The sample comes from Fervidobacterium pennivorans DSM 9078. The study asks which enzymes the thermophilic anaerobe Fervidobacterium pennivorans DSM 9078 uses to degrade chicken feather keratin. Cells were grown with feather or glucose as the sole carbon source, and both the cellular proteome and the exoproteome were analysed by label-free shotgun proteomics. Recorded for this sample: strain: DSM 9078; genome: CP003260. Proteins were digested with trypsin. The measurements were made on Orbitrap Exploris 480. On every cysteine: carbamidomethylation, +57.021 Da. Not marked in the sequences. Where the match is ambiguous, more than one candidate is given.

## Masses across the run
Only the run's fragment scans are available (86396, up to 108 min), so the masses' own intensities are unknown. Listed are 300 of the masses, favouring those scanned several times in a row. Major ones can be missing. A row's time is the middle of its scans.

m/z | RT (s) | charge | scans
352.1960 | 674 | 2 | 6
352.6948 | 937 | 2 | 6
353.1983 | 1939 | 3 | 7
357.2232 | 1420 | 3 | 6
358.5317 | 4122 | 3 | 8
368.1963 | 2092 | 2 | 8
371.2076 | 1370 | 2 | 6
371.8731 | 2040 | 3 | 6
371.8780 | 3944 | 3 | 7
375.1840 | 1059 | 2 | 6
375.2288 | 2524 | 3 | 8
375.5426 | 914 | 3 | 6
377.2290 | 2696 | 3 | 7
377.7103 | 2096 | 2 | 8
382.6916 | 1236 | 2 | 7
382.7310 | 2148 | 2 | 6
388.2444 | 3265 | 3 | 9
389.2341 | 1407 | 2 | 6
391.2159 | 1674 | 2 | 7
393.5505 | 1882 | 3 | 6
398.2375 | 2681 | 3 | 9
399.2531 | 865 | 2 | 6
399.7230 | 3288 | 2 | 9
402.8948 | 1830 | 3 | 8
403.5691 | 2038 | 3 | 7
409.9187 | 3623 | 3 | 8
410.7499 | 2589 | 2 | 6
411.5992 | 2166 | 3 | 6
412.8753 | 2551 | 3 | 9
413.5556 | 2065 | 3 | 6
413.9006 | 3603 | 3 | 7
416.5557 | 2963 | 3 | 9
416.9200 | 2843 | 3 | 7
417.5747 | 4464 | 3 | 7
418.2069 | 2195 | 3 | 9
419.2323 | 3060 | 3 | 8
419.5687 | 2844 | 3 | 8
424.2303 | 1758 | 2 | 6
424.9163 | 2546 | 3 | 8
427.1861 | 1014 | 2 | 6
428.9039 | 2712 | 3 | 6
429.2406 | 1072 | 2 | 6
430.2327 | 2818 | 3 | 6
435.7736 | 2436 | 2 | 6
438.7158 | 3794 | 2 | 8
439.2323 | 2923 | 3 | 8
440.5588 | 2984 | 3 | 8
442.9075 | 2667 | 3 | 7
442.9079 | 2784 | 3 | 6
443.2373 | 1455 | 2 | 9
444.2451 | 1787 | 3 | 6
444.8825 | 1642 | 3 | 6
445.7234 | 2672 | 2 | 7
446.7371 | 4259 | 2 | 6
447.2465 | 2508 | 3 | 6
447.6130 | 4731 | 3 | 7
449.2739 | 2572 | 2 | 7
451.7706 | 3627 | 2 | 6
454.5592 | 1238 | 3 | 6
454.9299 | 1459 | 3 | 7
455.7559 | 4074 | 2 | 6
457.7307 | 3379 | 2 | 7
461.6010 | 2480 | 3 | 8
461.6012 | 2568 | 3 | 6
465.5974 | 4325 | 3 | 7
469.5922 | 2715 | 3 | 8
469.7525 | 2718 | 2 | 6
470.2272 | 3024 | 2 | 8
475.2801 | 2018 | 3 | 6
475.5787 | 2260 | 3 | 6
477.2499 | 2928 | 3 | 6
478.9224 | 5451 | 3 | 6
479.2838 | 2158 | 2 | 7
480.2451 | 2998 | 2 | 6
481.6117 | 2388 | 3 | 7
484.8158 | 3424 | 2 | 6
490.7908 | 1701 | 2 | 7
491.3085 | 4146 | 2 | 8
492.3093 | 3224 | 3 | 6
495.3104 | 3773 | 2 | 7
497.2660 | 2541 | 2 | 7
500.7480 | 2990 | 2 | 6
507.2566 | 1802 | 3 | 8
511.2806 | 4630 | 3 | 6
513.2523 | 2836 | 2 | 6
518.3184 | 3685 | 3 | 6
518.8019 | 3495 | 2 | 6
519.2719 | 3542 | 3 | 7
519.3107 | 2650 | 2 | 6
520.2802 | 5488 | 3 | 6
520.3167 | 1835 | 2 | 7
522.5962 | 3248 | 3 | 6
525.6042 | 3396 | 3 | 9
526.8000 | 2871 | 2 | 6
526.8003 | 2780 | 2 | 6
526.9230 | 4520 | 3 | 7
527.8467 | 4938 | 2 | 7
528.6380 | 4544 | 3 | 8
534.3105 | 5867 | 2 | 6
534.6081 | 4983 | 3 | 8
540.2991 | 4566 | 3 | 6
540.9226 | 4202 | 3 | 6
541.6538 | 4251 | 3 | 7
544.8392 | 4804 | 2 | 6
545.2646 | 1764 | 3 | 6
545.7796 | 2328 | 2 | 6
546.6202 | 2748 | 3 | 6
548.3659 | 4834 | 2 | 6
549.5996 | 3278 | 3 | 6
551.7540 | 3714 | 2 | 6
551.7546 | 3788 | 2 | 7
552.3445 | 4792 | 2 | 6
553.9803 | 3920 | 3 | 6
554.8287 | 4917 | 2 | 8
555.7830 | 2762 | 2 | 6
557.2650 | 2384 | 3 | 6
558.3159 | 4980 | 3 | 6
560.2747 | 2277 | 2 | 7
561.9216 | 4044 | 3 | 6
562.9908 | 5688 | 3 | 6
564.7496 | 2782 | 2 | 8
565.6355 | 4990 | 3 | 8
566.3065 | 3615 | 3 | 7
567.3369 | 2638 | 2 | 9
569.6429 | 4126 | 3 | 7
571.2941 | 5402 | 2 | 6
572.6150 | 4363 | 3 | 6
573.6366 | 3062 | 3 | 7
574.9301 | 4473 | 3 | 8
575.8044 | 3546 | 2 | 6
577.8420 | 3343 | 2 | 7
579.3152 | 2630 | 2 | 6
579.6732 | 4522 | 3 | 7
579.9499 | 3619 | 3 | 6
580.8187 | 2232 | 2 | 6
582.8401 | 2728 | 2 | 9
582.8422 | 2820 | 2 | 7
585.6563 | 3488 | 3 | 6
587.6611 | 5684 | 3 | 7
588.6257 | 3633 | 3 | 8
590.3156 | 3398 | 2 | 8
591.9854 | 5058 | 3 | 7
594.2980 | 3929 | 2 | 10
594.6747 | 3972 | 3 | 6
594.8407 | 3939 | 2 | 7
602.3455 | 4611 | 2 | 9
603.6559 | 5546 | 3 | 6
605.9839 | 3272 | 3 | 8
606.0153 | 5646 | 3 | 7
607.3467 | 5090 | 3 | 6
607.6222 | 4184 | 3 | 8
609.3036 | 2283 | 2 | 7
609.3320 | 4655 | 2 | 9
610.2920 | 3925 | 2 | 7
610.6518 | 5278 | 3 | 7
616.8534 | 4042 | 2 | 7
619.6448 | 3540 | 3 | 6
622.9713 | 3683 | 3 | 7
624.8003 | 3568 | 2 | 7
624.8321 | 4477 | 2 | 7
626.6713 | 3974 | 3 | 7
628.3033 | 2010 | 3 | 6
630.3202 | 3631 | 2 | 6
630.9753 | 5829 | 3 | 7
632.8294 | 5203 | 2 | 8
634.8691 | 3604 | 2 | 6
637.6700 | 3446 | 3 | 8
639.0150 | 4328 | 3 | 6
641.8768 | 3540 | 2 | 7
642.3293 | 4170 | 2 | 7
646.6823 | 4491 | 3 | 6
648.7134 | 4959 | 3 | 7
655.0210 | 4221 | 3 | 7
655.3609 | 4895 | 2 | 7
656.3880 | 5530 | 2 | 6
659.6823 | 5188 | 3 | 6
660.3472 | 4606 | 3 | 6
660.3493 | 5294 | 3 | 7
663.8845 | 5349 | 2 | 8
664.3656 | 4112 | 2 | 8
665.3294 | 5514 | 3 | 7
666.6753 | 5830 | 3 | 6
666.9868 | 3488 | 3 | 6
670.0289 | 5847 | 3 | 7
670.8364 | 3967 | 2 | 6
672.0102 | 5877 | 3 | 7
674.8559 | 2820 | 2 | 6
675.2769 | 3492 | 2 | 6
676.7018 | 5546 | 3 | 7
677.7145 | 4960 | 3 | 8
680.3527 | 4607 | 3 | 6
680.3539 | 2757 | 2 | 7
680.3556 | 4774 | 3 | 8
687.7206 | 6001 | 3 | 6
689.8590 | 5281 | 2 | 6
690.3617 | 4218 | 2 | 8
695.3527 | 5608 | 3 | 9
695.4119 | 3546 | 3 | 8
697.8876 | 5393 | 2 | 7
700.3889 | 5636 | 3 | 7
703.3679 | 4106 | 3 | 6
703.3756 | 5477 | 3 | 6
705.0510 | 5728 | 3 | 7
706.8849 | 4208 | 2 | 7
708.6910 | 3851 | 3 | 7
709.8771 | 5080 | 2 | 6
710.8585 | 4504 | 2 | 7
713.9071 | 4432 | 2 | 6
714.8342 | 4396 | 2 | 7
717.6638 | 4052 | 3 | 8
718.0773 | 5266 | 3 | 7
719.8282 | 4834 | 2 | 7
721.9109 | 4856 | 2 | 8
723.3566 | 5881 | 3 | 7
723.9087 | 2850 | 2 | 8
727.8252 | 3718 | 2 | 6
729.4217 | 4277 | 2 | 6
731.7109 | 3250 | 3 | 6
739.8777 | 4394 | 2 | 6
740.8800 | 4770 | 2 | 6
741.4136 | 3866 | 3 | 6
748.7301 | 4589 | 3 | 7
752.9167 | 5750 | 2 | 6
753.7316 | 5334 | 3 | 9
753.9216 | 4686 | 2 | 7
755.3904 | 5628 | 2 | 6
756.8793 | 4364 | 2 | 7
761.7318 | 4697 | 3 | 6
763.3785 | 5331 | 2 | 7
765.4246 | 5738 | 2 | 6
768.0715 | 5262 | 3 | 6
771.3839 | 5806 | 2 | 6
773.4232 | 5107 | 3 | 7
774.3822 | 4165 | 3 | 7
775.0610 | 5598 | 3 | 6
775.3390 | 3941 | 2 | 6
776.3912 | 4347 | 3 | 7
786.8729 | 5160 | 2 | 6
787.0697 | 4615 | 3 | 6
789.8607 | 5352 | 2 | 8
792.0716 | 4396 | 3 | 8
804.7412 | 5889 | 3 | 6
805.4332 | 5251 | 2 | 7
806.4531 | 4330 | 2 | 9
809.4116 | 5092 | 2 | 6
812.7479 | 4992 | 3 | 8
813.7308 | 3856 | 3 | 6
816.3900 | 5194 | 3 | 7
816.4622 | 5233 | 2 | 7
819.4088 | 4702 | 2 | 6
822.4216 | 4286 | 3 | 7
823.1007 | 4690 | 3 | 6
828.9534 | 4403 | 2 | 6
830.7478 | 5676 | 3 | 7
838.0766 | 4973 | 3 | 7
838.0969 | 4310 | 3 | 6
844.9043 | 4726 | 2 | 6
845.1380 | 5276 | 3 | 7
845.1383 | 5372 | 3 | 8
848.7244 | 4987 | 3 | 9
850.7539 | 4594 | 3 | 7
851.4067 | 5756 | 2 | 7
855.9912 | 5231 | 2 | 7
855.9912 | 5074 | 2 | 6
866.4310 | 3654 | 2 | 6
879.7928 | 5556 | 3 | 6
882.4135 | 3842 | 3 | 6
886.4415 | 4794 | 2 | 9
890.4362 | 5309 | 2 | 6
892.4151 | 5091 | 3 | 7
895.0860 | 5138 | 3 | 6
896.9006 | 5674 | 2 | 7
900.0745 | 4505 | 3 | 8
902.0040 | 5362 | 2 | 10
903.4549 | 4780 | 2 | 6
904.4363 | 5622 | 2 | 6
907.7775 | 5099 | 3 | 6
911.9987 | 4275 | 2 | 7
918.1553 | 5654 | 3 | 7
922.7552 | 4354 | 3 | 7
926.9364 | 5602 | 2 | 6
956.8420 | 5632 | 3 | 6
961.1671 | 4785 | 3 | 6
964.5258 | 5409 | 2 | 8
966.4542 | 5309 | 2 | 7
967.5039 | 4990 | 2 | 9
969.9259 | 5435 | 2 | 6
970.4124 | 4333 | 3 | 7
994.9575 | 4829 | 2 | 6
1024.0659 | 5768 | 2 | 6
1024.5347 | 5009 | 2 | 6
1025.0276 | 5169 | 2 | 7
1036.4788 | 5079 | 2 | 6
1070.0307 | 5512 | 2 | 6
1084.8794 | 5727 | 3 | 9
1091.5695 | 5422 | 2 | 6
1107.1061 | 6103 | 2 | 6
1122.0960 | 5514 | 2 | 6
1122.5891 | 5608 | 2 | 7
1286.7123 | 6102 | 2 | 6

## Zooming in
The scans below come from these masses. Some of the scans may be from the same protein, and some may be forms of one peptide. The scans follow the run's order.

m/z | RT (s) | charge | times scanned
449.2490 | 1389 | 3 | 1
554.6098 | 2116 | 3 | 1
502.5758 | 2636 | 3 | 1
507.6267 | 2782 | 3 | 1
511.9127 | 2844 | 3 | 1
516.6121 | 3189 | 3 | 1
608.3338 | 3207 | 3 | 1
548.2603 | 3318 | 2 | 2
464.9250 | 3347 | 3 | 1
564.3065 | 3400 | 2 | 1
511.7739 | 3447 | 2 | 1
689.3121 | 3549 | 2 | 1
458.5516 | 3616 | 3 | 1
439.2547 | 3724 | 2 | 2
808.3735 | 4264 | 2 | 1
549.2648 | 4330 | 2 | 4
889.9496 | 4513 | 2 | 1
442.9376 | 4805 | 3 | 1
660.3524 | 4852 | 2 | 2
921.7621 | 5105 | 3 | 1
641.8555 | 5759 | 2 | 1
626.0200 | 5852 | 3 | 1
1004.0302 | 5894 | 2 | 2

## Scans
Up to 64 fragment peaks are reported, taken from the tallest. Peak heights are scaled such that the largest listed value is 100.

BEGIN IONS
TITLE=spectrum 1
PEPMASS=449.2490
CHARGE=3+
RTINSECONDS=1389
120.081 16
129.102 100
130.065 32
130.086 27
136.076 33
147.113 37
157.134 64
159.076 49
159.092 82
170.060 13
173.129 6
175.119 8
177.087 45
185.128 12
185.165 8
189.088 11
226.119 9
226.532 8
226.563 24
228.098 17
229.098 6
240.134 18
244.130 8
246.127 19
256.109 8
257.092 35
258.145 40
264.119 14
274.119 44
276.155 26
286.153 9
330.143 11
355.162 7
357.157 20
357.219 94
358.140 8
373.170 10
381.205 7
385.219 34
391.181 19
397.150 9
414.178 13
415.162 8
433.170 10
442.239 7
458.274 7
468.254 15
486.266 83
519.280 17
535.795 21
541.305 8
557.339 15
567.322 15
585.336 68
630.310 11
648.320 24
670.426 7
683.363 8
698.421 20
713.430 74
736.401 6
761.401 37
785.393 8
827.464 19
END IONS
Peak labels: 129.102 is y1-H2O | 486.266 is b4 | 585.336 is b5 | 258.145 is y2-H2O | 147.113 is y1 | 761.401 is y6 | 385.219 is b3 | 130.086 is y1-NH3 | 276.155 is y2 | 648.320 is y5 | 535.795 is b9++ | 698.421 is b6 | 391.181 is y3 | 827.464 is b7 | 519.280 is y4 | 557.339 is a5 | 567.322 is b5-H2O | 468.254 is b4-H2O | 630.310 is y5-H2O | 373.170 is y3-H2O | 244.130 is int(KD) | 670.426 is a6 | 381.205 is y6++ | 458.274 is a4
Best hit: RLDTVLEKDEK
ID confidence: 99%
Runners-up: -
Protein: Lipid A core-O-antigen ligase-like enyme (Ferpe_0250, H9UA53)

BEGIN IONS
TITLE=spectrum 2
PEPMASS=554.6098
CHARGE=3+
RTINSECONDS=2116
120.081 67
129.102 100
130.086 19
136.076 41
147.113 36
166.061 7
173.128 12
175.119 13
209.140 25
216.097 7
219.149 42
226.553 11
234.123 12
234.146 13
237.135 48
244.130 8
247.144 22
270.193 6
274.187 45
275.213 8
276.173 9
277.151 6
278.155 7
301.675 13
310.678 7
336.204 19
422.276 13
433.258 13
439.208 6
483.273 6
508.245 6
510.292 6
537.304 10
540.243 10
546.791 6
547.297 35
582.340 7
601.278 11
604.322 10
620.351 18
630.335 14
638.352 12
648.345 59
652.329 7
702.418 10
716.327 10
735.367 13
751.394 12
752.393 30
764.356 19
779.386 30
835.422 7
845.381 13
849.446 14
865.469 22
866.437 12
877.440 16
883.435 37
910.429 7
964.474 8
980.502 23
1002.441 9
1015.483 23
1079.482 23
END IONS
Peak labels: 129.102 is y1-H2O | 120.081 is immonium F | 648.345 is b5 | 136.076 is immonium Y | 883.435 is y7 | 147.113 is y1 | 547.297 is b4 | 752.393 is y6 | 779.386 is b6 | 130.086 is y1-NH3 | 620.351 is a5 | 630.335 is b5-H2O | 422.276 is y3 | 735.367 is y6-NH3 | 433.258 is b3 | 751.394 is a6 | 638.352 is y5 | 537.304 is y4 | 910.429 is b7 | 270.193 is b2
Best hit: RLYNTMMNTDFKK
ID confidence: 99%
Runners-up: -
Protein: Lipid A core-O-antigen ligase-like enyme (Ferpe_0250, H9UA53)
Likely interfering peptide: FVVHVPEHYTSM[Oxidation]AK [z=3] - 247.144 is b2 | 483.273 is b4 | 582.340 is b5 | 716.327 is y6 | 1079.482 is y9

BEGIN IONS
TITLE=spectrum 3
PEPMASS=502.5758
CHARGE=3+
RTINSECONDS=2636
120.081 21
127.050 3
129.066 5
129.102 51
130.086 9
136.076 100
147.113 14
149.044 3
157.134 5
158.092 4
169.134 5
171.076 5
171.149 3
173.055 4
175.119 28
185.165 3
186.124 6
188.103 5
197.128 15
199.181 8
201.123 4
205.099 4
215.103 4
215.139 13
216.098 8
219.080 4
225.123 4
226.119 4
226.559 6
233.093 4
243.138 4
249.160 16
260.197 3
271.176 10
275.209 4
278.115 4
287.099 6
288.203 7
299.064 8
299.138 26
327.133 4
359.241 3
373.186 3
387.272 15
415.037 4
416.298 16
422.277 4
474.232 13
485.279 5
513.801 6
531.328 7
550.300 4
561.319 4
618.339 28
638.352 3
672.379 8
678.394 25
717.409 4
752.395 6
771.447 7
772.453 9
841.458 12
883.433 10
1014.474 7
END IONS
Relative to scan 2, the neutral mass is about 156.10 Da lighter. Recurring here: that scan's y1, y3, y5, y6 and y7.
Peak labels: 136.076 is immonium Y | 129.102 is y1-H2O | 120.081 is immonium F | 249.160 is a2 | 147.113 is y1 | 474.232 is b4-H2O | 883.433 is y7 | 130.086 is y1-NH3 | 1014.474 is y8 | 752.395 is y6 | 275.209 is y2 | 422.277 is y3 | 638.352 is y5 | 373.186 is b3-H2O
Best hit: LYNTMMNTDFKK
ID confidence: 98%
Runners-up: -
Protein: Lipid A core-O-antigen ligase-like enyme (Ferpe_0250, H9UA53)
Likely interfering peptide: YYFDLRK [z=2] - 327.133 is b2 | 416.298 is y3 | 531.328 is y4 | 678.394 is y5 | 841.458 is y6

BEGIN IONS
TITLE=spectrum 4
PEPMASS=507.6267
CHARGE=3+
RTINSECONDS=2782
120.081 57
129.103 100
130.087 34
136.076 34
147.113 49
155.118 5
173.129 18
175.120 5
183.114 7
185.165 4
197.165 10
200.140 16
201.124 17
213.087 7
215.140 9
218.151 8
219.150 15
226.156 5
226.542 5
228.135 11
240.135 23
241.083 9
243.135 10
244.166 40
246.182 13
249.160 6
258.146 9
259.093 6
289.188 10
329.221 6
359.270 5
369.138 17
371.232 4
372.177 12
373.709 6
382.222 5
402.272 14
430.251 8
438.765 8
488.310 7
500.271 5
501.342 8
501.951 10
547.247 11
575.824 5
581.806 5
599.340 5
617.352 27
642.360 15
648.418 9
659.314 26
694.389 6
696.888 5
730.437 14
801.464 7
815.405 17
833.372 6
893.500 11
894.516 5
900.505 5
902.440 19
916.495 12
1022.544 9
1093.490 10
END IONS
Peak labels: 129.103 is y1-H2O | 147.113 is y1 | 130.087 is y1-NH3 | 136.076 is immonium Y | 617.352 is y5 | 730.437 is y6 | 246.182 is y2 | 372.177 is int(IEE) | 893.500 is y7 | 501.951 is prec-NH3+++ | 1022.544 is y8 | 488.310 is y4 | 575.824 is y9++ | 359.270 is y3 | 500.271 is int(IEKE) | 581.806 is b9++ | 599.340 is y5-H2O | 696.888 is y11++ | 371.232 is b3
Best hit: KIEKEYIEELVK
ID confidence: 90%
Runners-up: -
Protein: Lipid A core-O-antigen ligase-like enyme (Ferpe_0250, H9UA53)
Likely interfering peptide: LSGVGGWDPK [z=2] - 201.124 is b2 | 244.166 is y2 | 258.146 is b3 | 659.314 is y6 | 815.405 is y8 | 902.440 is y9

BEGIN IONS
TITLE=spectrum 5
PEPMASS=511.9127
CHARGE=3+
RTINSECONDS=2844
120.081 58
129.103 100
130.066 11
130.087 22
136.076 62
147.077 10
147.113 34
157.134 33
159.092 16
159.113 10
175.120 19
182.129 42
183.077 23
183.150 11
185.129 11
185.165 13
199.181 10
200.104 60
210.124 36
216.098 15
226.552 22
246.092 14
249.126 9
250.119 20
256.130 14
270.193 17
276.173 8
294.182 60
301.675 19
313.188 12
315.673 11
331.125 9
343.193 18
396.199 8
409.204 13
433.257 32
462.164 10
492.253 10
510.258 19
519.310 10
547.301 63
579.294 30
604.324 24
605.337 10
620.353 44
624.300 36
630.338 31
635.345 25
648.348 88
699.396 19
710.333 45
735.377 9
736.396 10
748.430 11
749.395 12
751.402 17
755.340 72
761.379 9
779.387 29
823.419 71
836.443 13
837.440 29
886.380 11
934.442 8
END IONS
Against scan 2, the neutral mass is about 128.09 Da lighter. The peaks in common include scan 2's b2, b3, b4, b5, b6 and y1. Moved by the same mass: scan 2's y3 to 294.182 (y2 here), y4 to 409.204 (y3 here), y5 to 510.258 (y4 here), y6 to 624.300 (y5 here), y7 to 755.340 (y6 here).
Peak labels: 129.103 is y1-H2O | 648.348 is b5 | 755.340 is y6 | 547.301 is b4 | 136.076 is immonium Y | 294.182 is y2 | 120.081 is immonium F | 620.353 is a5 | 624.300 is y5 | 147.113 is y1 | 433.257 is b3 | 630.338 is b5-H2O | 779.387 is b6 | 130.087 is y1-NH3 | 510.258 is y4 | 270.193 is b2 | 216.098 is int(NT) | 246.092 is int(MN) | 409.204 is y3 | 315.673 is b5-H2O++ | 886.380 is y7 | 462.164 is int(MNTD) | 331.125 is int(NTD) | 761.379 is b6-H2O | 276.173 is y2-H2O
Best hit: RLYNTMMNTDFK
ID confidence: 99%
Runners-up: -
Protein: Lipid A core-O-antigen ligase-like enyme (Ferpe_0250, H9UA53)
Likely interfering peptide: AQLMSVMSR [z=2] - 175.120 is y1 | 200.104 is b2 | 313.188 is b3 | 579.294 is y5 | 710.333 is y6 | 823.419 is y7

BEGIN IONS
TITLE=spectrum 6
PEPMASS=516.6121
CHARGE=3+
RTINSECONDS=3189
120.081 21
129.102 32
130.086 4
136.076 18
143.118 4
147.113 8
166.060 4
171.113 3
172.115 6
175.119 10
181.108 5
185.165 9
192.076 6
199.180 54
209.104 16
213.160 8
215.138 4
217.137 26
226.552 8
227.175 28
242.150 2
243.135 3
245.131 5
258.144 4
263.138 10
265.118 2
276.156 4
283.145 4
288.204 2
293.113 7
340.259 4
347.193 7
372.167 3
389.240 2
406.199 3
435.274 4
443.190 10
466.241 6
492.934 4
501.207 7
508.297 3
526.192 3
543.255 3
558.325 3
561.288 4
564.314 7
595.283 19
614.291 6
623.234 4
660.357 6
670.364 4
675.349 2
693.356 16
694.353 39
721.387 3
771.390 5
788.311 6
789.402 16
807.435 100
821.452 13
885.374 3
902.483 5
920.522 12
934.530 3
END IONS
Peak labels: 120.081 is immonium F | 136.076 is immonium Y | 209.104 is b2 | 693.356 is y5 | 821.452 is y6 | 175.119 is y1 | 564.314 is y4 | 501.207 is b4 | 614.291 is b5 | 181.108 is a2 | 435.274 is y3 | 670.364 is y10++ | 492.934 is y11+++ | 934.530 is y7 | 372.167 is b3 | 543.255 is int(HYEL) | 406.199 is int(YEL) | 288.204 is y2 | 675.349 is y5-H2O
Best hit: AHYELIKEEFLR
ID confidence: 99%
Runners-up: -
Protein: Lipid A core-O-antigen ligase-like enyme (Ferpe_0250, H9UA53)
Likely interfering peptide: MIEVGDLEK [z=2] - 147.113 is y1 | 245.131 is b2 | 276.156 is y2 | 389.240 is y3 | 561.288 is y5 | 660.357 is y6 | 789.402 is y7 | 902.483 is y8

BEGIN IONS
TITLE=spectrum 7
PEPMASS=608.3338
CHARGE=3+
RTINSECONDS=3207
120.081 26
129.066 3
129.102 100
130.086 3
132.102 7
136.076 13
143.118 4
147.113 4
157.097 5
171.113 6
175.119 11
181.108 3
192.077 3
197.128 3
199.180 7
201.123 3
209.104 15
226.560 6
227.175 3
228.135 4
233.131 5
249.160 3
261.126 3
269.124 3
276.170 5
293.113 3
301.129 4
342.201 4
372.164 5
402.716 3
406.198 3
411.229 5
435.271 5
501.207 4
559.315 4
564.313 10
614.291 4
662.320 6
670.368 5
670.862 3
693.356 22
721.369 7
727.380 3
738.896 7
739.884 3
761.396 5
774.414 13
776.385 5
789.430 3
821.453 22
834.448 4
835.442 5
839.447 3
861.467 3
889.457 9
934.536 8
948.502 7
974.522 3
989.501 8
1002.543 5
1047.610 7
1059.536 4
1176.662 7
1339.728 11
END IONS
Against scan 6, the neutral mass is about 275.17 Da heavier. The peaks in common include that scan's y1, y3, y4, y5, y6, y7 and y10++. Shifted by that mass: that scan's b5 to 889.457 (b7 here).
Peak labels: 120.081 is immonium F | 693.356 is y5 | 821.453 is y6 | 209.104 is int(AH) | 774.414 is y12++ | 136.076 is immonium Y | 175.119 is y1 | 1339.728 is y10 | 564.313 is y4 | 889.457 is b7 | 934.536 is y7 | 1176.662 is y9 | 199.180 is int(LI-CO) | 738.896 is y11++ | 1047.610 is y8 | 372.164 is int(AHY) | 670.368 is y10++ | 435.271 is y3 | 411.229 is y6++ | 1002.543 is b8 | 276.170 is b2 | 301.129 is int(HY) | 501.207 is int(AHYE) | 293.113 is int(YE) | 402.716 is y6-NH3++ | 861.467 is a7 | 227.175 is int(LI) | 181.108 is int(AH-CO) | 406.198 is int(YEL)
Best hit: FKAHYELIKEEFLR
ID confidence: 99%
Runners-up: -
Protein: Lipid A core-O-antigen ligase-like enyme (Ferpe_0250, H9UA53)

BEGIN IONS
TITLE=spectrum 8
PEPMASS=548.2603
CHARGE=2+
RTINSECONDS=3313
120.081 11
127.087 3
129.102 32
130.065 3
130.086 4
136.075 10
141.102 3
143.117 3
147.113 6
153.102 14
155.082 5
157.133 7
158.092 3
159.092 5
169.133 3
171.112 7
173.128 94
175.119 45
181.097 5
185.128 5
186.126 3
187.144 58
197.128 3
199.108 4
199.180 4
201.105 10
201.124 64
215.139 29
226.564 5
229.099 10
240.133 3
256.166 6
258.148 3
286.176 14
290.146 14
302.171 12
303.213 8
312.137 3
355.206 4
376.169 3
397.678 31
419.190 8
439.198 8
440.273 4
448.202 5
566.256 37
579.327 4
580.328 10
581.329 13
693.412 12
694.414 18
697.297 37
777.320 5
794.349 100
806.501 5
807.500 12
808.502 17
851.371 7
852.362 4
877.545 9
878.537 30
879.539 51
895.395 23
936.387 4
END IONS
Peak labels: 794.349 is y6 | 173.128 is a2 | 201.124 is b2 | 187.144 is int(LT-CO) | 175.119 is y1 | 697.297 is y5 | 566.256 is y4 | 397.678 is y6++ | 215.139 is int(LT) | 895.395 is y7 | 290.146 is y2 | 302.171 is b3 | 120.081 is immonium F | 201.105 is int(PM-CO) | 229.099 is int(PM) | 419.190 is y3 | 439.198 is y7-H2O++ | 171.112 is int(TP-CO) | 448.202 is y7++ | 777.320 is y6-NH3 | 181.097 is int(TP-H2O) | 199.108 is int(TP) | 158.092 is y1-NH3 | 376.169 is int(PMF) | 197.128 is int(LT-H2O)
Best hit: SLTPMFEDR
ID confidence: 99%
Runners-up: -
Protein: Lipid A core-O-antigen ligase-like enyme (Ferpe_0250, H9UA53)

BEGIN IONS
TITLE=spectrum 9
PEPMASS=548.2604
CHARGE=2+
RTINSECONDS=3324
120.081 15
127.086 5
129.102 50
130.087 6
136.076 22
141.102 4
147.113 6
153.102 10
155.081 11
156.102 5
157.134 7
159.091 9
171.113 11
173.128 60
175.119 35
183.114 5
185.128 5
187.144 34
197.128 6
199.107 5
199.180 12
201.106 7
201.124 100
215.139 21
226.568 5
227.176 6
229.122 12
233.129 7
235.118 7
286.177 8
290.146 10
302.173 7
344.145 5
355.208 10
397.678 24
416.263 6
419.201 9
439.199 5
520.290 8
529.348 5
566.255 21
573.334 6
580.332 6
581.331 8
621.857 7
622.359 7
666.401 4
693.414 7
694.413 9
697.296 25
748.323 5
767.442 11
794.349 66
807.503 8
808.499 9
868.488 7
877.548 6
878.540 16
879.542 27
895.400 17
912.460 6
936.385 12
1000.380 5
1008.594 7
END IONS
The same precursor as scan 8 and at about the same time. Shared peaks include scan 8's b3, y1, y2, y4, y5, y6, y6++ and y7.
Peak labels: 201.124 is b2 | 794.349 is y6 | 173.128 is a2 | 175.119 is y1 | 187.144 is int(LT-CO) | 697.296 is y5 | 397.678 is y6++ | 566.255 is y4 | 215.139 is int(LT) | 895.400 is y7 | 120.081 is immonium F | 171.113 is int(TP-CO) | 290.146 is y2 | 302.173 is b3 | 197.128 is int(LT-H2O) | 199.107 is int(TP) | 439.199 is y7-H2O++ | 183.114 is b2-H2O
Best hit: SLTPMFEDR
ID confidence: 99%
Runners-up: -
Protein: Lipid A core-O-antigen ligase-like enyme (Ferpe_0250, H9UA53)

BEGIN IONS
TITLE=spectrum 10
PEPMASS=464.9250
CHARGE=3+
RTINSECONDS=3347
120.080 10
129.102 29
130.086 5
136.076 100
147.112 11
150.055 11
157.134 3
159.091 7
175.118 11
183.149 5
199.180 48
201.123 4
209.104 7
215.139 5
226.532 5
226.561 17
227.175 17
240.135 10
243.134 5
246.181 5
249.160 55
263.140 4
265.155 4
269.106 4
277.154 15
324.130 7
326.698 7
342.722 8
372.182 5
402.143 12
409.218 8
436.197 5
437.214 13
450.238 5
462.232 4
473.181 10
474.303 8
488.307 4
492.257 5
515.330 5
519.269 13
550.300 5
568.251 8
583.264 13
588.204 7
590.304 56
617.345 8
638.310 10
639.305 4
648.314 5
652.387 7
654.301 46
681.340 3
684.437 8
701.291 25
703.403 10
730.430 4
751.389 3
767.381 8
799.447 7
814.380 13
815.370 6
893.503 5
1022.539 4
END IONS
Relative to scan 4, the neutral mass is about 128.11 Da lighter. Shared peaks include scan 4's y1, y2, y4, y5, y6, y7 and y8. Shifted by that mass: scan 4's b3 to 243.134 (b2 here).
Peak labels: 136.076 is immonium Y | 129.102 is y1-H2O | 147.112 is y1 | 617.345 is y5 | 130.086 is y1-NH3 | 215.139 is a2 | 246.181 is y2 | 893.503 is y7 | 243.134 is b2 | 1022.539 is y8 | 488.307 is y4 | 730.430 is y6
Best hit: IEKEYIEELVK
ID confidence: 99%
Runners-up: -
Protein: Lipid A core-O-antigen ligase-like enyme (Ferpe_0250, H9UA53)
Likely interfering peptide: YLAFNM[Oxidation]R [z=2] - 175.118 is y1 | 277.154 is b2 | 436.197 is y3 | 583.264 is y4 | 654.301 is y5 | 767.381 is y6

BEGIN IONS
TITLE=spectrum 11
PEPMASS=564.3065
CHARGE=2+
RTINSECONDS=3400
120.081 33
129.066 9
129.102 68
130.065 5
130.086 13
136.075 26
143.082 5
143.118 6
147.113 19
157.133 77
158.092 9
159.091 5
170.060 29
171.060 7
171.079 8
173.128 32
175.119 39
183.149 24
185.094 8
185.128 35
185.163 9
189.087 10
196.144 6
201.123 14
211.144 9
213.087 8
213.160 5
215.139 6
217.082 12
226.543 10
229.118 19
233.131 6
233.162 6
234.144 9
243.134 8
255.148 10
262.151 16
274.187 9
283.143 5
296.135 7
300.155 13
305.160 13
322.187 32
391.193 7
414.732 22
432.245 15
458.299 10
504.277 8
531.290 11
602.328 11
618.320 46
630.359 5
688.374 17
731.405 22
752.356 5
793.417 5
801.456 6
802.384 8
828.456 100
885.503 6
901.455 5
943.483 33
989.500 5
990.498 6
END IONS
Peak labels: 828.456 is y7 | 157.133 is a2 | 618.320 is y5 | 175.119 is y1 | 185.128 is b2 | 943.483 is y8 | 183.149 is int(PI-CO) | 414.732 is y7++ | 731.405 is y6 | 229.118 is int(LD) | 262.151 is y2 | 201.123 is int(LD-CO) | 300.155 is b3 | 217.082 is int(ES) | 189.087 is int(ES-CO) | 158.092 is y1-NH3 | 211.144 is int(PI) | 504.277 is y4 | 213.087 is int(DP) | 243.134 is int(LE) | 185.094 is int(DP-CO) | 391.193 is y3 | 215.139 is int(LE-CO)
Best hit: ALDPINLESR
ID confidence: 99%
Runners-up: -
Protein: Lipid A core-O-antigen ligase-like enyme (Ferpe_0250, H9UA53)

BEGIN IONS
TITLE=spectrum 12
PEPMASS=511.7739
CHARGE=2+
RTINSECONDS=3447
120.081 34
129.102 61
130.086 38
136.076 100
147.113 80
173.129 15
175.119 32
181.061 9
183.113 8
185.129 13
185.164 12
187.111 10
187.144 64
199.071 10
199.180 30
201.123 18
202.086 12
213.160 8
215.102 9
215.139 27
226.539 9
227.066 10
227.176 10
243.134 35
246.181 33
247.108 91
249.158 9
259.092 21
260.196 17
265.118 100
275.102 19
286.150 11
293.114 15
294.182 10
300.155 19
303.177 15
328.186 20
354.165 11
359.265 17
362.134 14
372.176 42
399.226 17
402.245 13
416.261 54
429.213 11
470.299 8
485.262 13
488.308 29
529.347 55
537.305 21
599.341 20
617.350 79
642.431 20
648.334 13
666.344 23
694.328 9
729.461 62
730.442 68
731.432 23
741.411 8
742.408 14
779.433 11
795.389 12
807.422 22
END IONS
Against scan 10, this peptide measures about 370.22 Da lighter. The peaks in common include that scan's y1, y2, y4, y5 and y6.
Peak labels: 136.076 is immonium Y | 265.118 is a2 | 147.113 is y1 | 617.350 is y5 | 730.442 is y6 | 129.102 is y1-H2O | 372.176 is int(IEE) | 130.086 is y1-NH3 | 246.181 is y2 | 488.308 is y4 | 599.341 is y5-H2O | 275.102 is b2-H2O | 359.265 is y3 | 293.114 is b2 | 485.262 is int(IEEL) | 354.165 is int(IEE-H2O) | 470.299 is y4-H2O
Best hit: EYIEELVK
ID confidence: 99%
Runners-up: -
Protein: Lipid A core-O-antigen ligase-like enyme (Ferpe_0250, H9UA53)

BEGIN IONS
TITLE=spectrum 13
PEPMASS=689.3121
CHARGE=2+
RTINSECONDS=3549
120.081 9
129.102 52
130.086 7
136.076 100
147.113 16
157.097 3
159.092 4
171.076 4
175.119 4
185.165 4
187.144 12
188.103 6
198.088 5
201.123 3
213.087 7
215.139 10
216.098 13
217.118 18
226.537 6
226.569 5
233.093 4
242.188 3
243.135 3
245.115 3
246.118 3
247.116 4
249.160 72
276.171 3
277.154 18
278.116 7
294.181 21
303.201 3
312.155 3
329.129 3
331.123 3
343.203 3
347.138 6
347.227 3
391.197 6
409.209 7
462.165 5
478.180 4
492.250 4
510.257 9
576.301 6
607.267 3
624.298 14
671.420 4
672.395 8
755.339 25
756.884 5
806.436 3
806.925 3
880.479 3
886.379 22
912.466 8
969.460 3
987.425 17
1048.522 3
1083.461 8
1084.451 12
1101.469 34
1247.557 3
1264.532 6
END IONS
Relative to scan 3, the neutral mass is about 128.10 Da lighter. Shared peaks include that scan's y1. Shifted by that mass: scan 3's y3 to 294.181 (y2 here), y5 to 510.257 (y4 here), y6 to 624.298 (y5 here), y7 to 755.339 (y6 here), y8 to 886.379 (y7 here).
Peak labels: 136.076 is immonium Y | 249.160 is a2 | 129.102 is y1-H2O | 1101.469 is y9 | 755.339 is y6 | 886.379 is y7 | 294.181 is y2 | 277.154 is b2 | 987.425 is y8 | 147.113 is y1 | 624.298 is y5 | 216.098 is int(NT) | 1084.451 is b9 | 510.257 is y4 | 120.081 is immonium F | 1083.461 is y9-H2O | 278.116 is int(YN) | 130.086 is y1-NH3 | 409.209 is y3 | 1264.532 is y10 | 188.103 is int(NT-CO) | 347.138 is int(NTM) | 391.197 is b3 | 462.165 is int(MNTD) | 198.088 is int(NT-H2O) | 233.093 is int(TM) | 478.180 is int(NTMM) | 492.250 is b4 | 331.123 is int(NTD) | 607.267 is y5-NH3 | 329.129 is int(NTM-H2O) | 276.171 is y2-H2O
Best hit: LYNTMMNTDFK
ID confidence: 99%
Runners-up: -
Protein: Lipid A core-O-antigen ligase-like enyme (Ferpe_0250, H9UA53)

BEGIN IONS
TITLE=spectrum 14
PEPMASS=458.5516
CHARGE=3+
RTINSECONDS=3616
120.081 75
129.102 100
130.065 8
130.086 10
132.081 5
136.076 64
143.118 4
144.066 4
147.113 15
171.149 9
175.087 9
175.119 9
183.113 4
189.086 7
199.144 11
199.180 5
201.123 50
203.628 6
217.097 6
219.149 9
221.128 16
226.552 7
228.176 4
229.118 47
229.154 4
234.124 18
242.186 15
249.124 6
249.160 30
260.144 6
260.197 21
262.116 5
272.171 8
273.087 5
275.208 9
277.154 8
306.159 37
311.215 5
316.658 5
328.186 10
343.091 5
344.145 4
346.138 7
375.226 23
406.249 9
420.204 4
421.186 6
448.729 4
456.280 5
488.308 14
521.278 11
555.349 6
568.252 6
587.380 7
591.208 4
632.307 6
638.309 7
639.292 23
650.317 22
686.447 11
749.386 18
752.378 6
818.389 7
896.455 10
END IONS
Peak labels: 129.102 is y1-H2O | 120.081 is immonium F | 650.317 is y5 | 749.386 is y6 | 234.124 is a2 | 147.113 is y1 | 521.278 is y4 | 896.455 is y7 | 130.086 is y1-NH3 | 275.208 is y2 | 406.249 is y3 | 203.628 is y3++ | 632.307 is y5-H2O | 316.658 is y5-H2O++ | 262.116 is b2 | 344.145 is int(VED) | 448.729 is y7++
Best hit: NFDTFVEDMKK
ID confidence: 99%
Runners-up: -
Protein: Lipid A core-O-antigen ligase-like enyme (Ferpe_0250, H9UA53)

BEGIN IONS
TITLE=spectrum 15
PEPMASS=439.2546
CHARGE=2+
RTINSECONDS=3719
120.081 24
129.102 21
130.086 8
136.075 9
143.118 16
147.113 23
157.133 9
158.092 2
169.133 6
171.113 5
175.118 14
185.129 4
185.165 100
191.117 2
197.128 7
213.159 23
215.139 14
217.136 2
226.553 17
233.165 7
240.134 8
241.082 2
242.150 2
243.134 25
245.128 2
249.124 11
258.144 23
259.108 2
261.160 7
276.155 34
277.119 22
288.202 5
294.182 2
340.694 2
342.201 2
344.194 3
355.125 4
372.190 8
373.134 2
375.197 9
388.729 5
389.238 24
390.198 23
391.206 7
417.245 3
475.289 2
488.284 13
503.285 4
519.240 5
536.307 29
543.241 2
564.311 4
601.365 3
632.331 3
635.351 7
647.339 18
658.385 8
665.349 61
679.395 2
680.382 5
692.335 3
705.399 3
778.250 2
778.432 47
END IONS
Peak labels: 185.165 is a2 | 665.349 is y5 | 778.432 is y6 | 276.155 is y2 | 536.307 is y4 | 243.134 is int(LE) | 120.081 is immonium F | 389.238 is y3 | 390.198 is int(LEF) | 147.113 is y1 | 213.159 is b2 | 258.144 is y2-H2O | 277.119 is int(EF) | 129.102 is y1-H2O | 647.339 is y5-H2O | 215.139 is int(LE-CO) | 249.124 is int(EF-CO) | 130.086 is y1-NH3 | 372.190 is int(LEF-H2O) | 261.160 is int(FL) | 233.165 is int(FL-CO) | 519.240 is int(EFLE) | 503.285 is int(LEFL) | 259.108 is int(EF-H2O) | 342.201 is b3
Best hit: VLEFLEK
ID confidence: 99%
Runners-up: -
Protein: Lipid A core-O-antigen ligase-like enyme (Ferpe_0250, H9UA53)

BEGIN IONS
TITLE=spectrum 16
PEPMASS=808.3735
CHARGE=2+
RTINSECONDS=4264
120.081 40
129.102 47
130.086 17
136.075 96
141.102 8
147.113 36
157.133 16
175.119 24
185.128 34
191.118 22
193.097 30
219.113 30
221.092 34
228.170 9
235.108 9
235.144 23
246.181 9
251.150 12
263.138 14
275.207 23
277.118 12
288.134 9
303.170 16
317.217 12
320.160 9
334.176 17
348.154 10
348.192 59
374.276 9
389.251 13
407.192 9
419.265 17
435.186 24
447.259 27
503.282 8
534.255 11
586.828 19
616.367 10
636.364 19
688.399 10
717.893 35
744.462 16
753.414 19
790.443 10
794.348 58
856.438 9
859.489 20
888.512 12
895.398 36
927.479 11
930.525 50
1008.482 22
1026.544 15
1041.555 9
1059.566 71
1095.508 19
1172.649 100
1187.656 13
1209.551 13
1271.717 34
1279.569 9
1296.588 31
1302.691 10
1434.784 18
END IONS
Relative to scan 9, this peptide measures about 520.23 Da heavier. The peaks in common include that scan's y1, y6 and y7.
Peak labels: 136.075 is immonium Y | 794.348 is y6 | 120.081 is immonium F | 895.398 is y7 | 221.092 is b2 | 1296.588 is y11 | 193.097 is a2 | 175.119 is y1 | 1008.482 is y8 | 1095.508 is y9 | 1209.551 is y10 | 320.160 is b3 | 407.192 is b4 | 1279.569 is y11-NH3
Best hit: GYVSNSLTPMFEDR
ID confidence: 99%
Runners-up: -
Protein: Lipid A core-O-antigen ligase-like enyme (Ferpe_0250, H9UA53)

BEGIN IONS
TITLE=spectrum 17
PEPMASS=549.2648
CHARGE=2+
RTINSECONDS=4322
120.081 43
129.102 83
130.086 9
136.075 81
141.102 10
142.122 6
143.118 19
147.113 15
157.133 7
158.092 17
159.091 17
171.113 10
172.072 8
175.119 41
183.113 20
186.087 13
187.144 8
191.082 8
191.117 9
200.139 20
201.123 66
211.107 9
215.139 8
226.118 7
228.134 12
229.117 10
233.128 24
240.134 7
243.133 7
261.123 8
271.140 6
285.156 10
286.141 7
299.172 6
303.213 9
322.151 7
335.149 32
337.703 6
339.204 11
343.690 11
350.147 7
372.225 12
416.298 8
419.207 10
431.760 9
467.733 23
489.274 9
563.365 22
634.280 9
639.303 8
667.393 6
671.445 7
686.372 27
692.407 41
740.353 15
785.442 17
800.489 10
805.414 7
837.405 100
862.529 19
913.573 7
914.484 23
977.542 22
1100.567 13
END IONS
Peak labels: 837.405 is y6 | 136.075 is immonium Y | 120.081 is immonium F | 175.119 is y1 | 233.128 is a2 | 467.733 is y7++ | 159.091 is immonium W | 158.092 is y1-NH3 | 740.353 is y5 | 419.207 is y6++ | 639.303 is y4 | 261.123 is b2
Best hit: YPPTFWMR
ID confidence: 99%
Runners-up: -
Protein: Lipid A core-O-antigen ligase-like enyme (Ferpe_0250, H9UA53)

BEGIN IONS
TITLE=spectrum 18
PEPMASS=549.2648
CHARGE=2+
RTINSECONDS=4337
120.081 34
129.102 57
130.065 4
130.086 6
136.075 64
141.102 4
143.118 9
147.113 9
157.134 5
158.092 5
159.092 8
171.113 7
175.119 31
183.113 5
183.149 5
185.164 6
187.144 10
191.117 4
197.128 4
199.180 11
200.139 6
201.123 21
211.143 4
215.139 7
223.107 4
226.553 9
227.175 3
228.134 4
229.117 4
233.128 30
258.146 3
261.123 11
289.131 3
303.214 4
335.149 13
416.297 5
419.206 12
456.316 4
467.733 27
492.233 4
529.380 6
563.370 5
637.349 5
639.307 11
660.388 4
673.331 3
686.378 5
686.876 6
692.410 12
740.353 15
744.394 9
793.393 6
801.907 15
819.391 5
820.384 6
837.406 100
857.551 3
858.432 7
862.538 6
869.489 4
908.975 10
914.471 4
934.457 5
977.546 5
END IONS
The same precursor as scan 17 and at about the same time. Shared peaks include that scan's b2, y1, y4, y5, y6, y6++ and y7++.
Peak labels: 837.406 is y6 | 136.075 is immonium Y | 120.081 is immonium F | 175.119 is y1 | 233.128 is a2 | 467.733 is y7++ | 740.353 is y5 | 419.206 is y6++ | 261.123 is b2 | 639.307 is y4 | 159.092 is immonium W | 820.384 is y6-NH3 | 934.457 is y7 | 819.391 is y6-H2O | 158.092 is y1-NH3 | 492.233 is y3 | 289.131 is y2-NH3
Best hit: YPPTFWMR
ID confidence: 99%
Runners-up: -
Protein: Lipid A core-O-antigen ligase-like enyme (Ferpe_0250, H9UA53)

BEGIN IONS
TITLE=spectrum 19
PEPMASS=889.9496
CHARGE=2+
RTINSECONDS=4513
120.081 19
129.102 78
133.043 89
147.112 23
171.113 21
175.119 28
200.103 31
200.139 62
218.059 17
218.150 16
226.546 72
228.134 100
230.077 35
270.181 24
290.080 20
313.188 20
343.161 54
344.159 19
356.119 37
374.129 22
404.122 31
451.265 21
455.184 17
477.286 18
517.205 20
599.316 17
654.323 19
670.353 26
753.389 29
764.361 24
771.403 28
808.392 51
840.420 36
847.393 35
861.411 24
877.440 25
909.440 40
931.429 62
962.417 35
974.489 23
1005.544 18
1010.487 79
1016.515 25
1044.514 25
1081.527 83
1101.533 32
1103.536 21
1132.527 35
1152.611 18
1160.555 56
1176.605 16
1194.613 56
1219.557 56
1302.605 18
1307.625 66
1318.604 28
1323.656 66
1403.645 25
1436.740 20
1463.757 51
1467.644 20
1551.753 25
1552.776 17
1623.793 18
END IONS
Peak labels: 228.134 is b2 | 1081.527 is y10 | 1010.487 is y9 | 1323.656 is y12 | 200.139 is a2 | 1194.613 is y11 | 343.161 is b3 | 808.392 is y7 | 909.440 is y8 | 175.119 is y1 | 1551.753 is y14 | 451.265 is y3 | 1436.740 is y13 | 1176.605 is y11-H2O
Best hit: NLDIELATTGGQDIYR
ID confidence: 99%
Runners-up: -
Protein: Lipid A core-O-antigen ligase-like enyme (Ferpe_0250, H9UA53)

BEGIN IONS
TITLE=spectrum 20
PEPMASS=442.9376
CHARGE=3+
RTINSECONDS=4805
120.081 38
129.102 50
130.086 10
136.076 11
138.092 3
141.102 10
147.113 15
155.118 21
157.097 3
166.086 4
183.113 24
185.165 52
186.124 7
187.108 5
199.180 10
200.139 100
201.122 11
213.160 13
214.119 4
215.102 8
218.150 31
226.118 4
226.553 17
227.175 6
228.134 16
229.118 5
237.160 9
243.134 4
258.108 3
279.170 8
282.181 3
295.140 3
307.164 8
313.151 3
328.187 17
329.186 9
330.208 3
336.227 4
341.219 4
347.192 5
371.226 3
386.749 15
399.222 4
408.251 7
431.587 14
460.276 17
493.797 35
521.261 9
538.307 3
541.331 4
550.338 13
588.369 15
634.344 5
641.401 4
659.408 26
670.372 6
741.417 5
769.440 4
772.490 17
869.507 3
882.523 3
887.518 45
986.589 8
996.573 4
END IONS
Peak labels: 200.139 is a2 | 185.165 is int(LV-CO) | 129.102 is y1-H2O | 887.518 is y8 | 493.797 is y9++ | 218.150 is y2 | 659.408 is y6 | 772.490 is y7 | 460.276 is y4 | 328.187 is int(LVD) | 228.134 is b2 | 147.113 is y1 | 588.369 is y5 | 386.749 is y7++ | 550.338 is y10++ | 213.160 is int(LV) | 201.122 is y2-NH3 | 199.180 is int(LL-CO) | 130.086 is y1-NH3 | 986.589 is y9 | 215.102 is int(VD) | 227.175 is int(LL) | 347.192 is y3 | 229.118 is int(DL) | 187.108 is int(VD-CO) | 541.331 is y10-H2O++ | 341.219 is b3 | 641.401 is y6-H2O | 399.222 is int(VDLA) | 243.134 is int(LE) | 330.208 is y6++ | 371.226 is int(KLE) | 869.507 is y8-H2O
Best hit: NLLVDLAKLEAK
ID confidence: 50%
Runners-up: NLLVDIAKLEAK, 50%
The I/L forms fit the peaks equally well.
Protein: Lipid A core-O-antigen ligase-like enyme (Ferpe_0250, H9UA53)

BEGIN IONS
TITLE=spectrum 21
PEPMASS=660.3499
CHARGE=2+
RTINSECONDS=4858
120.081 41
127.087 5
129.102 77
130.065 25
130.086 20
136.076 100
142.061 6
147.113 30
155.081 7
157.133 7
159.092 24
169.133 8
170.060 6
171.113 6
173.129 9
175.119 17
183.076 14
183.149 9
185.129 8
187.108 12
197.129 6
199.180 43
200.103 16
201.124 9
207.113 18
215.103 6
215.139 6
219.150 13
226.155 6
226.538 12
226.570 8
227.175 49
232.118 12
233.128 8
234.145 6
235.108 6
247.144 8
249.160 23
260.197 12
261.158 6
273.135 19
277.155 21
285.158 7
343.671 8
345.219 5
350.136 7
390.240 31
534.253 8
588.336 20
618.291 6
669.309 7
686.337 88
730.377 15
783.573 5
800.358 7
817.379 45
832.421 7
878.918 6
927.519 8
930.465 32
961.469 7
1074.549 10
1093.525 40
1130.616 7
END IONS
Peak labels: 136.076 is immonium Y | 686.337 is y6 | 227.175 is b2 | 817.379 is y7 | 199.180 is a2 | 1093.525 is y9 | 930.465 is y8 | 390.240 is b3 | 159.092 is immonium W | 249.160 is int(LY-CO) | 277.155 is int(LY) | 175.119 is y1 | 343.671 is y6++ | 669.309 is y6-NH3 | 800.358 is y7-NH3 | 155.081 is int(PG) | 127.087 is int(PG-CO)
Best hit: ILYIMPGGWNR
ID confidence: 90%
Runners-up: -
Protein: Lipid A core-O-antigen ligase-like enyme (Ferpe_0250, H9UA53)

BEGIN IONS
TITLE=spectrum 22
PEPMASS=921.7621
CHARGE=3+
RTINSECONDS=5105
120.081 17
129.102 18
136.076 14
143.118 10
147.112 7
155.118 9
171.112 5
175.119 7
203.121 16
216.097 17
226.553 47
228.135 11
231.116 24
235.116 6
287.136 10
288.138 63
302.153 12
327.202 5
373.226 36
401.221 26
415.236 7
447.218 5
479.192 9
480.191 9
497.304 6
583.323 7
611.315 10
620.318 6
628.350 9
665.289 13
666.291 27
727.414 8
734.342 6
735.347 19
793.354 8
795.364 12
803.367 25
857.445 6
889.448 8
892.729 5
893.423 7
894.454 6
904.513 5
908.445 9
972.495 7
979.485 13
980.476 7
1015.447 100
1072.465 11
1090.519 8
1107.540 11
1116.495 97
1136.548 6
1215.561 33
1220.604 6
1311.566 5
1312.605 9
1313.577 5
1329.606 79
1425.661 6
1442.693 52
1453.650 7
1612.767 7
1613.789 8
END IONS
Peak labels: 129.102 is y1-H2O | 216.097 is b2 | 120.081 is immonium F | 136.076 is immonium Y | 979.485 is y9 | 795.364 is y7 | 1107.540 is y10 | 287.136 is b3 | 908.445 is y8 | 1090.519 is y10-NH3 | 147.112 is y1 | 447.218 is y4
Best hit: TNAYNSMKDFENQIQALNFSDNAK
ID confidence: 90%
Runners-up: -
Protein: Lipid A core-O-antigen ligase-like enyme (Ferpe_0250, H9UA53)
Likely interfering peptide: VMGIINVTPDSFYSGSR [z=2] - 175.119 is y1 | 231.116 is b2 | 288.138 is b3 | 401.221 is b4 | 628.350 is b6 | 727.414 is b7 | 803.367 is y7 | 1015.447 is y9 | 1116.495 is y10 | 1215.561 is y11 | 1329.606 is y12 | 1442.693 is y13

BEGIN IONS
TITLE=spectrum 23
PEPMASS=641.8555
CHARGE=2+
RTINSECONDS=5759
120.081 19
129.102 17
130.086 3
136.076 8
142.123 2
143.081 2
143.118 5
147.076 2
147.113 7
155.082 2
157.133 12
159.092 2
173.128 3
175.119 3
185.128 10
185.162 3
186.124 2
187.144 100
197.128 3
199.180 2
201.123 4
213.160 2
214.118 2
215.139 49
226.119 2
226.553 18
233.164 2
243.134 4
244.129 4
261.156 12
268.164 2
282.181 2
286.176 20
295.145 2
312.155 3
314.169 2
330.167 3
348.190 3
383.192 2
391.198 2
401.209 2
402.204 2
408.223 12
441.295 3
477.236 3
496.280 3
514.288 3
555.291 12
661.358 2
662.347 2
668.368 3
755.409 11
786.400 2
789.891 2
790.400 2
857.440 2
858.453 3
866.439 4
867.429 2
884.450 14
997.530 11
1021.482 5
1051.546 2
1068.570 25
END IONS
Peak labels: 187.144 is a2 | 215.139 is b2 | 1068.570 is y9 | 286.176 is b3 | 120.081 is immonium F | 129.102 is y1-H2O | 884.450 is y7 | 555.291 is y4 | 261.156 is y2 | 157.133 is int(LA-CO) | 408.223 is y3 | 755.409 is y6 | 997.530 is y8 | 185.128 is int(LA) | 147.113 is y1 | 866.439 is y7-H2O | 243.134 is int(LE) | 201.123 is int(SL) | 244.129 is y2-NH3 | 197.128 is b2-H2O | 348.190 is int(SLF) | 330.167 is int(LES) | 312.155 is int(LES-H2O) | 130.086 is y1-NH3 | 173.128 is int(SL-CO) | 477.236 is int(ESLF) | 314.169 is int(ALE) | 268.164 is b3-H2O | 867.429 is y7-NH3 | 391.198 is y3-NH3 | 1051.546 is y9-NH3 | 295.145 is int(FF)
Best hit: TLALESLFFNK
ID confidence: 75%
Runners-up: TLALESIFFNK, 25%
The I/L forms fit the peaks equally well.
Protein: Lipid A core-O-antigen ligase-like enyme (Ferpe_0250, H9UA53)

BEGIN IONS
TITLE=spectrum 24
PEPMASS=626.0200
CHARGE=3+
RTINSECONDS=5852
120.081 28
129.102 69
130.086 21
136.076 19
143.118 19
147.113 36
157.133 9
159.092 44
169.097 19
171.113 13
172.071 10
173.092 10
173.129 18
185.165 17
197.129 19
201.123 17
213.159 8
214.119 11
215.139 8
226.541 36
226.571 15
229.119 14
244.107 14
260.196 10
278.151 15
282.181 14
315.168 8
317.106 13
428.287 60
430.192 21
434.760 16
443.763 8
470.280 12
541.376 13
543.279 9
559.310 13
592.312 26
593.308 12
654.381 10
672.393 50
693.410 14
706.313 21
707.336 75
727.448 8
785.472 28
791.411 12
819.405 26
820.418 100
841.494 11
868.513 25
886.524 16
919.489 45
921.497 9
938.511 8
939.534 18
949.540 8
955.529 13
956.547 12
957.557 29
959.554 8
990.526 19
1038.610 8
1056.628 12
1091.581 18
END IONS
Peak labels: 820.418 is y7 | 707.336 is y6 | 129.102 is y1-H2O | 672.393 is b6 | 919.489 is y8 | 147.113 is y1 | 957.557 is b9 | 785.472 is b7 | 592.312 is y5 | 868.513 is b8-H2O | 430.192 is int(IDSN) | 130.086 is y1-NH3 | 197.129 is int(LT-H2O) | 990.526 is y9 | 143.118 is int(AV-CO) | 939.534 is b9-H2O | 1091.581 is y10 | 173.129 is int(SI-CO) | 185.165 is int(VI-CO) | 201.123 is int(SI) | 434.760 is b8-H2O++ | 886.524 is b8 | 278.151 is y2 | 229.119 is int(ID) | 317.106 is int(DSN) | 171.113 is int(AV) | 559.310 is b5 | 470.280 is b9-H2O++ | 1056.628 is b10 | 173.092 is int(TA) | 654.381 is b6-H2O | 215.139 is int(LT) | 1038.610 is b10-H2O | 443.763 is b8++ | 213.159 is int(VI)
Best hit: KELTSILTAVIDSNLMK
ID confidence: 99%
Runners-up: -
Protein: Lipid A core-O-antigen ligase-like enyme (Ferpe_0250, H9UA53)

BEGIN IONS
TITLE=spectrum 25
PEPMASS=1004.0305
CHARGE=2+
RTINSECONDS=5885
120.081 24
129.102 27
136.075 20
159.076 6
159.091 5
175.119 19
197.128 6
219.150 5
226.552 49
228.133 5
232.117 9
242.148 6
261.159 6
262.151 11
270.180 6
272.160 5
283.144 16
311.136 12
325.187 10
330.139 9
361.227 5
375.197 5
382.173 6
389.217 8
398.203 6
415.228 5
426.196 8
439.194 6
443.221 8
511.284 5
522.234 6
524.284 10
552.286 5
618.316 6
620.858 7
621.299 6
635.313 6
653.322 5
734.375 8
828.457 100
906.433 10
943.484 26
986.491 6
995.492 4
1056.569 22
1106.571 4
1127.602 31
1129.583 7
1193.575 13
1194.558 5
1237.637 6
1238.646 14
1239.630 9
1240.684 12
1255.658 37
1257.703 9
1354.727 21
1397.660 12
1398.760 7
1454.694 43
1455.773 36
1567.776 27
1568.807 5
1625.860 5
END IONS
Compared with scan 11, the neutral mass is about 879.45 Da heavier. Recurring here: that scan's y1, y2, y5, y7 and y8.
Peak labels: 828.457 is y7 | 1255.658 is y11 | 1455.773 is y13 | 1127.602 is y10 | 943.484 is y8 | 120.081 is immonium F | 1056.569 is y9 | 1354.727 is y12 | 136.075 is immonium Y | 175.119 is y1 | 283.144 is a2 | 1238.646 is y11-NH3 | 311.136 is b2 | 262.151 is y2 | 325.187 is int(PIN) | 524.284 is a5 | 389.217 is int(FAGL) | 734.375 is b7-H2O | 635.313 is b6-H2O | 618.316 is y5 | 242.148 is int(AGL) | 1237.637 is y11-H2O | 439.194 is b4 | 382.173 is b3 | 1625.860 is y15 | 228.133 is int(VQ) | 653.322 is b6 | 552.286 is b5 | 272.160 is int(GLT)
Best hit: YFAGLTVQALDPINLESR
ID confidence: 99%
Runners-up: -
Protein: Lipid A core-O-antigen ligase-like enyme (Ferpe_0250, H9UA53)

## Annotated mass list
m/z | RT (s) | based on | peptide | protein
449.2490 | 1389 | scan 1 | RLDTVLEKDEK | Lipid A core-O-antigen ligase-like enyme (H9UA53)
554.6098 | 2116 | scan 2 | RLYNTMMNTDFKK | Lipid A core-O-antigen ligase-like enyme (H9UA53)
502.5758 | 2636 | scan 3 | LYNTMMNTDFKK | Lipid A core-O-antigen ligase-like enyme (H9UA53)
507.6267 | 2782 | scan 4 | KIEKEYIEELVK | Lipid A core-O-antigen ligase-like enyme (H9UA53)
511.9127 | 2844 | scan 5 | RLYNTMMNTDFK | Lipid A core-O-antigen ligase-like enyme (H9UA53)
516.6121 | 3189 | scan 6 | AHYELIKEEFLR | Lipid A core-O-antigen ligase-like enyme (H9UA53)
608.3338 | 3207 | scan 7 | FKAHYELIKEEFLR | Lipid A core-O-antigen ligase-like enyme (H9UA53)
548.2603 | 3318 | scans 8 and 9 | SLTPMFEDR | Lipid A core-O-antigen ligase-like enyme (H9UA53)
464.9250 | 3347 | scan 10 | IEKEYIEELVK | Lipid A core-O-antigen ligase-like enyme (H9UA53)
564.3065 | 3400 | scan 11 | ALDPINLESR | Lipid A core-O-antigen ligase-like enyme (H9UA53)
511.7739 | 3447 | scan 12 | EYIEELVK | Lipid A core-O-antigen ligase-like enyme (H9UA53)
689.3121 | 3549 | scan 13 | LYNTMMNTDFK | Lipid A core-O-antigen ligase-like enyme (H9UA53)
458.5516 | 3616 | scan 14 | NFDTFVEDMKK | Lipid A core-O-antigen ligase-like enyme (H9UA53)
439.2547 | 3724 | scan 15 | VLEFLEK | Lipid A core-O-antigen ligase-like enyme (H9UA53)
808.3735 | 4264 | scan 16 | GYVSNSLTPMFEDR | Lipid A core-O-antigen ligase-like enyme (H9UA53)
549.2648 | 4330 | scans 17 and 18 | YPPTFWMR | Lipid A core-O-antigen ligase-like enyme (H9UA53)
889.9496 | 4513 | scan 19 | NLDIELATTGGQDIYR | Lipid A core-O-antigen ligase-like enyme (H9UA53)
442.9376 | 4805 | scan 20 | NLLVDLAKLEAK (I or L uncertain) | Lipid A core-O-antigen ligase-like enyme (H9UA53)
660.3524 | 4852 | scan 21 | ILYIMPGGWNR | Lipid A core-O-antigen ligase-like enyme (H9UA53)
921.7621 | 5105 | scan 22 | TNAYNSMKDFENQIQALNFSDNAK | Lipid A core-O-antigen ligase-like enyme (H9UA53)
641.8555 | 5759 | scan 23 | TLALESLFFNK (I or L uncertain) | Lipid A core-O-antigen ligase-like enyme (H9UA53)
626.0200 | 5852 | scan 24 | KELTSILTAVIDSNLMK | Lipid A core-O-antigen ligase-like enyme (H9UA53)
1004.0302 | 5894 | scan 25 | YFAGLTVQALDPINLESR | Lipid A core-O-antigen ligase-like enyme (H9UA53)

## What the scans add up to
- Scans 1, 2, 3, 4, 5, 6, 7, 8, 9, 10, 11, 12, 13, 14, 15, 16, 17, 18, 19, 20, 21, 22, 23, 24 and 25: 23 peptides of Lipid A core-O-antigen ligase-like enyme (Ferpe_0250, H9UA53). These scans cover residues 755-765, 773-783, 789-834, 902-937, 940-971, 980-1020, 1028-1041 and 1078-1084 of its 1090 residues.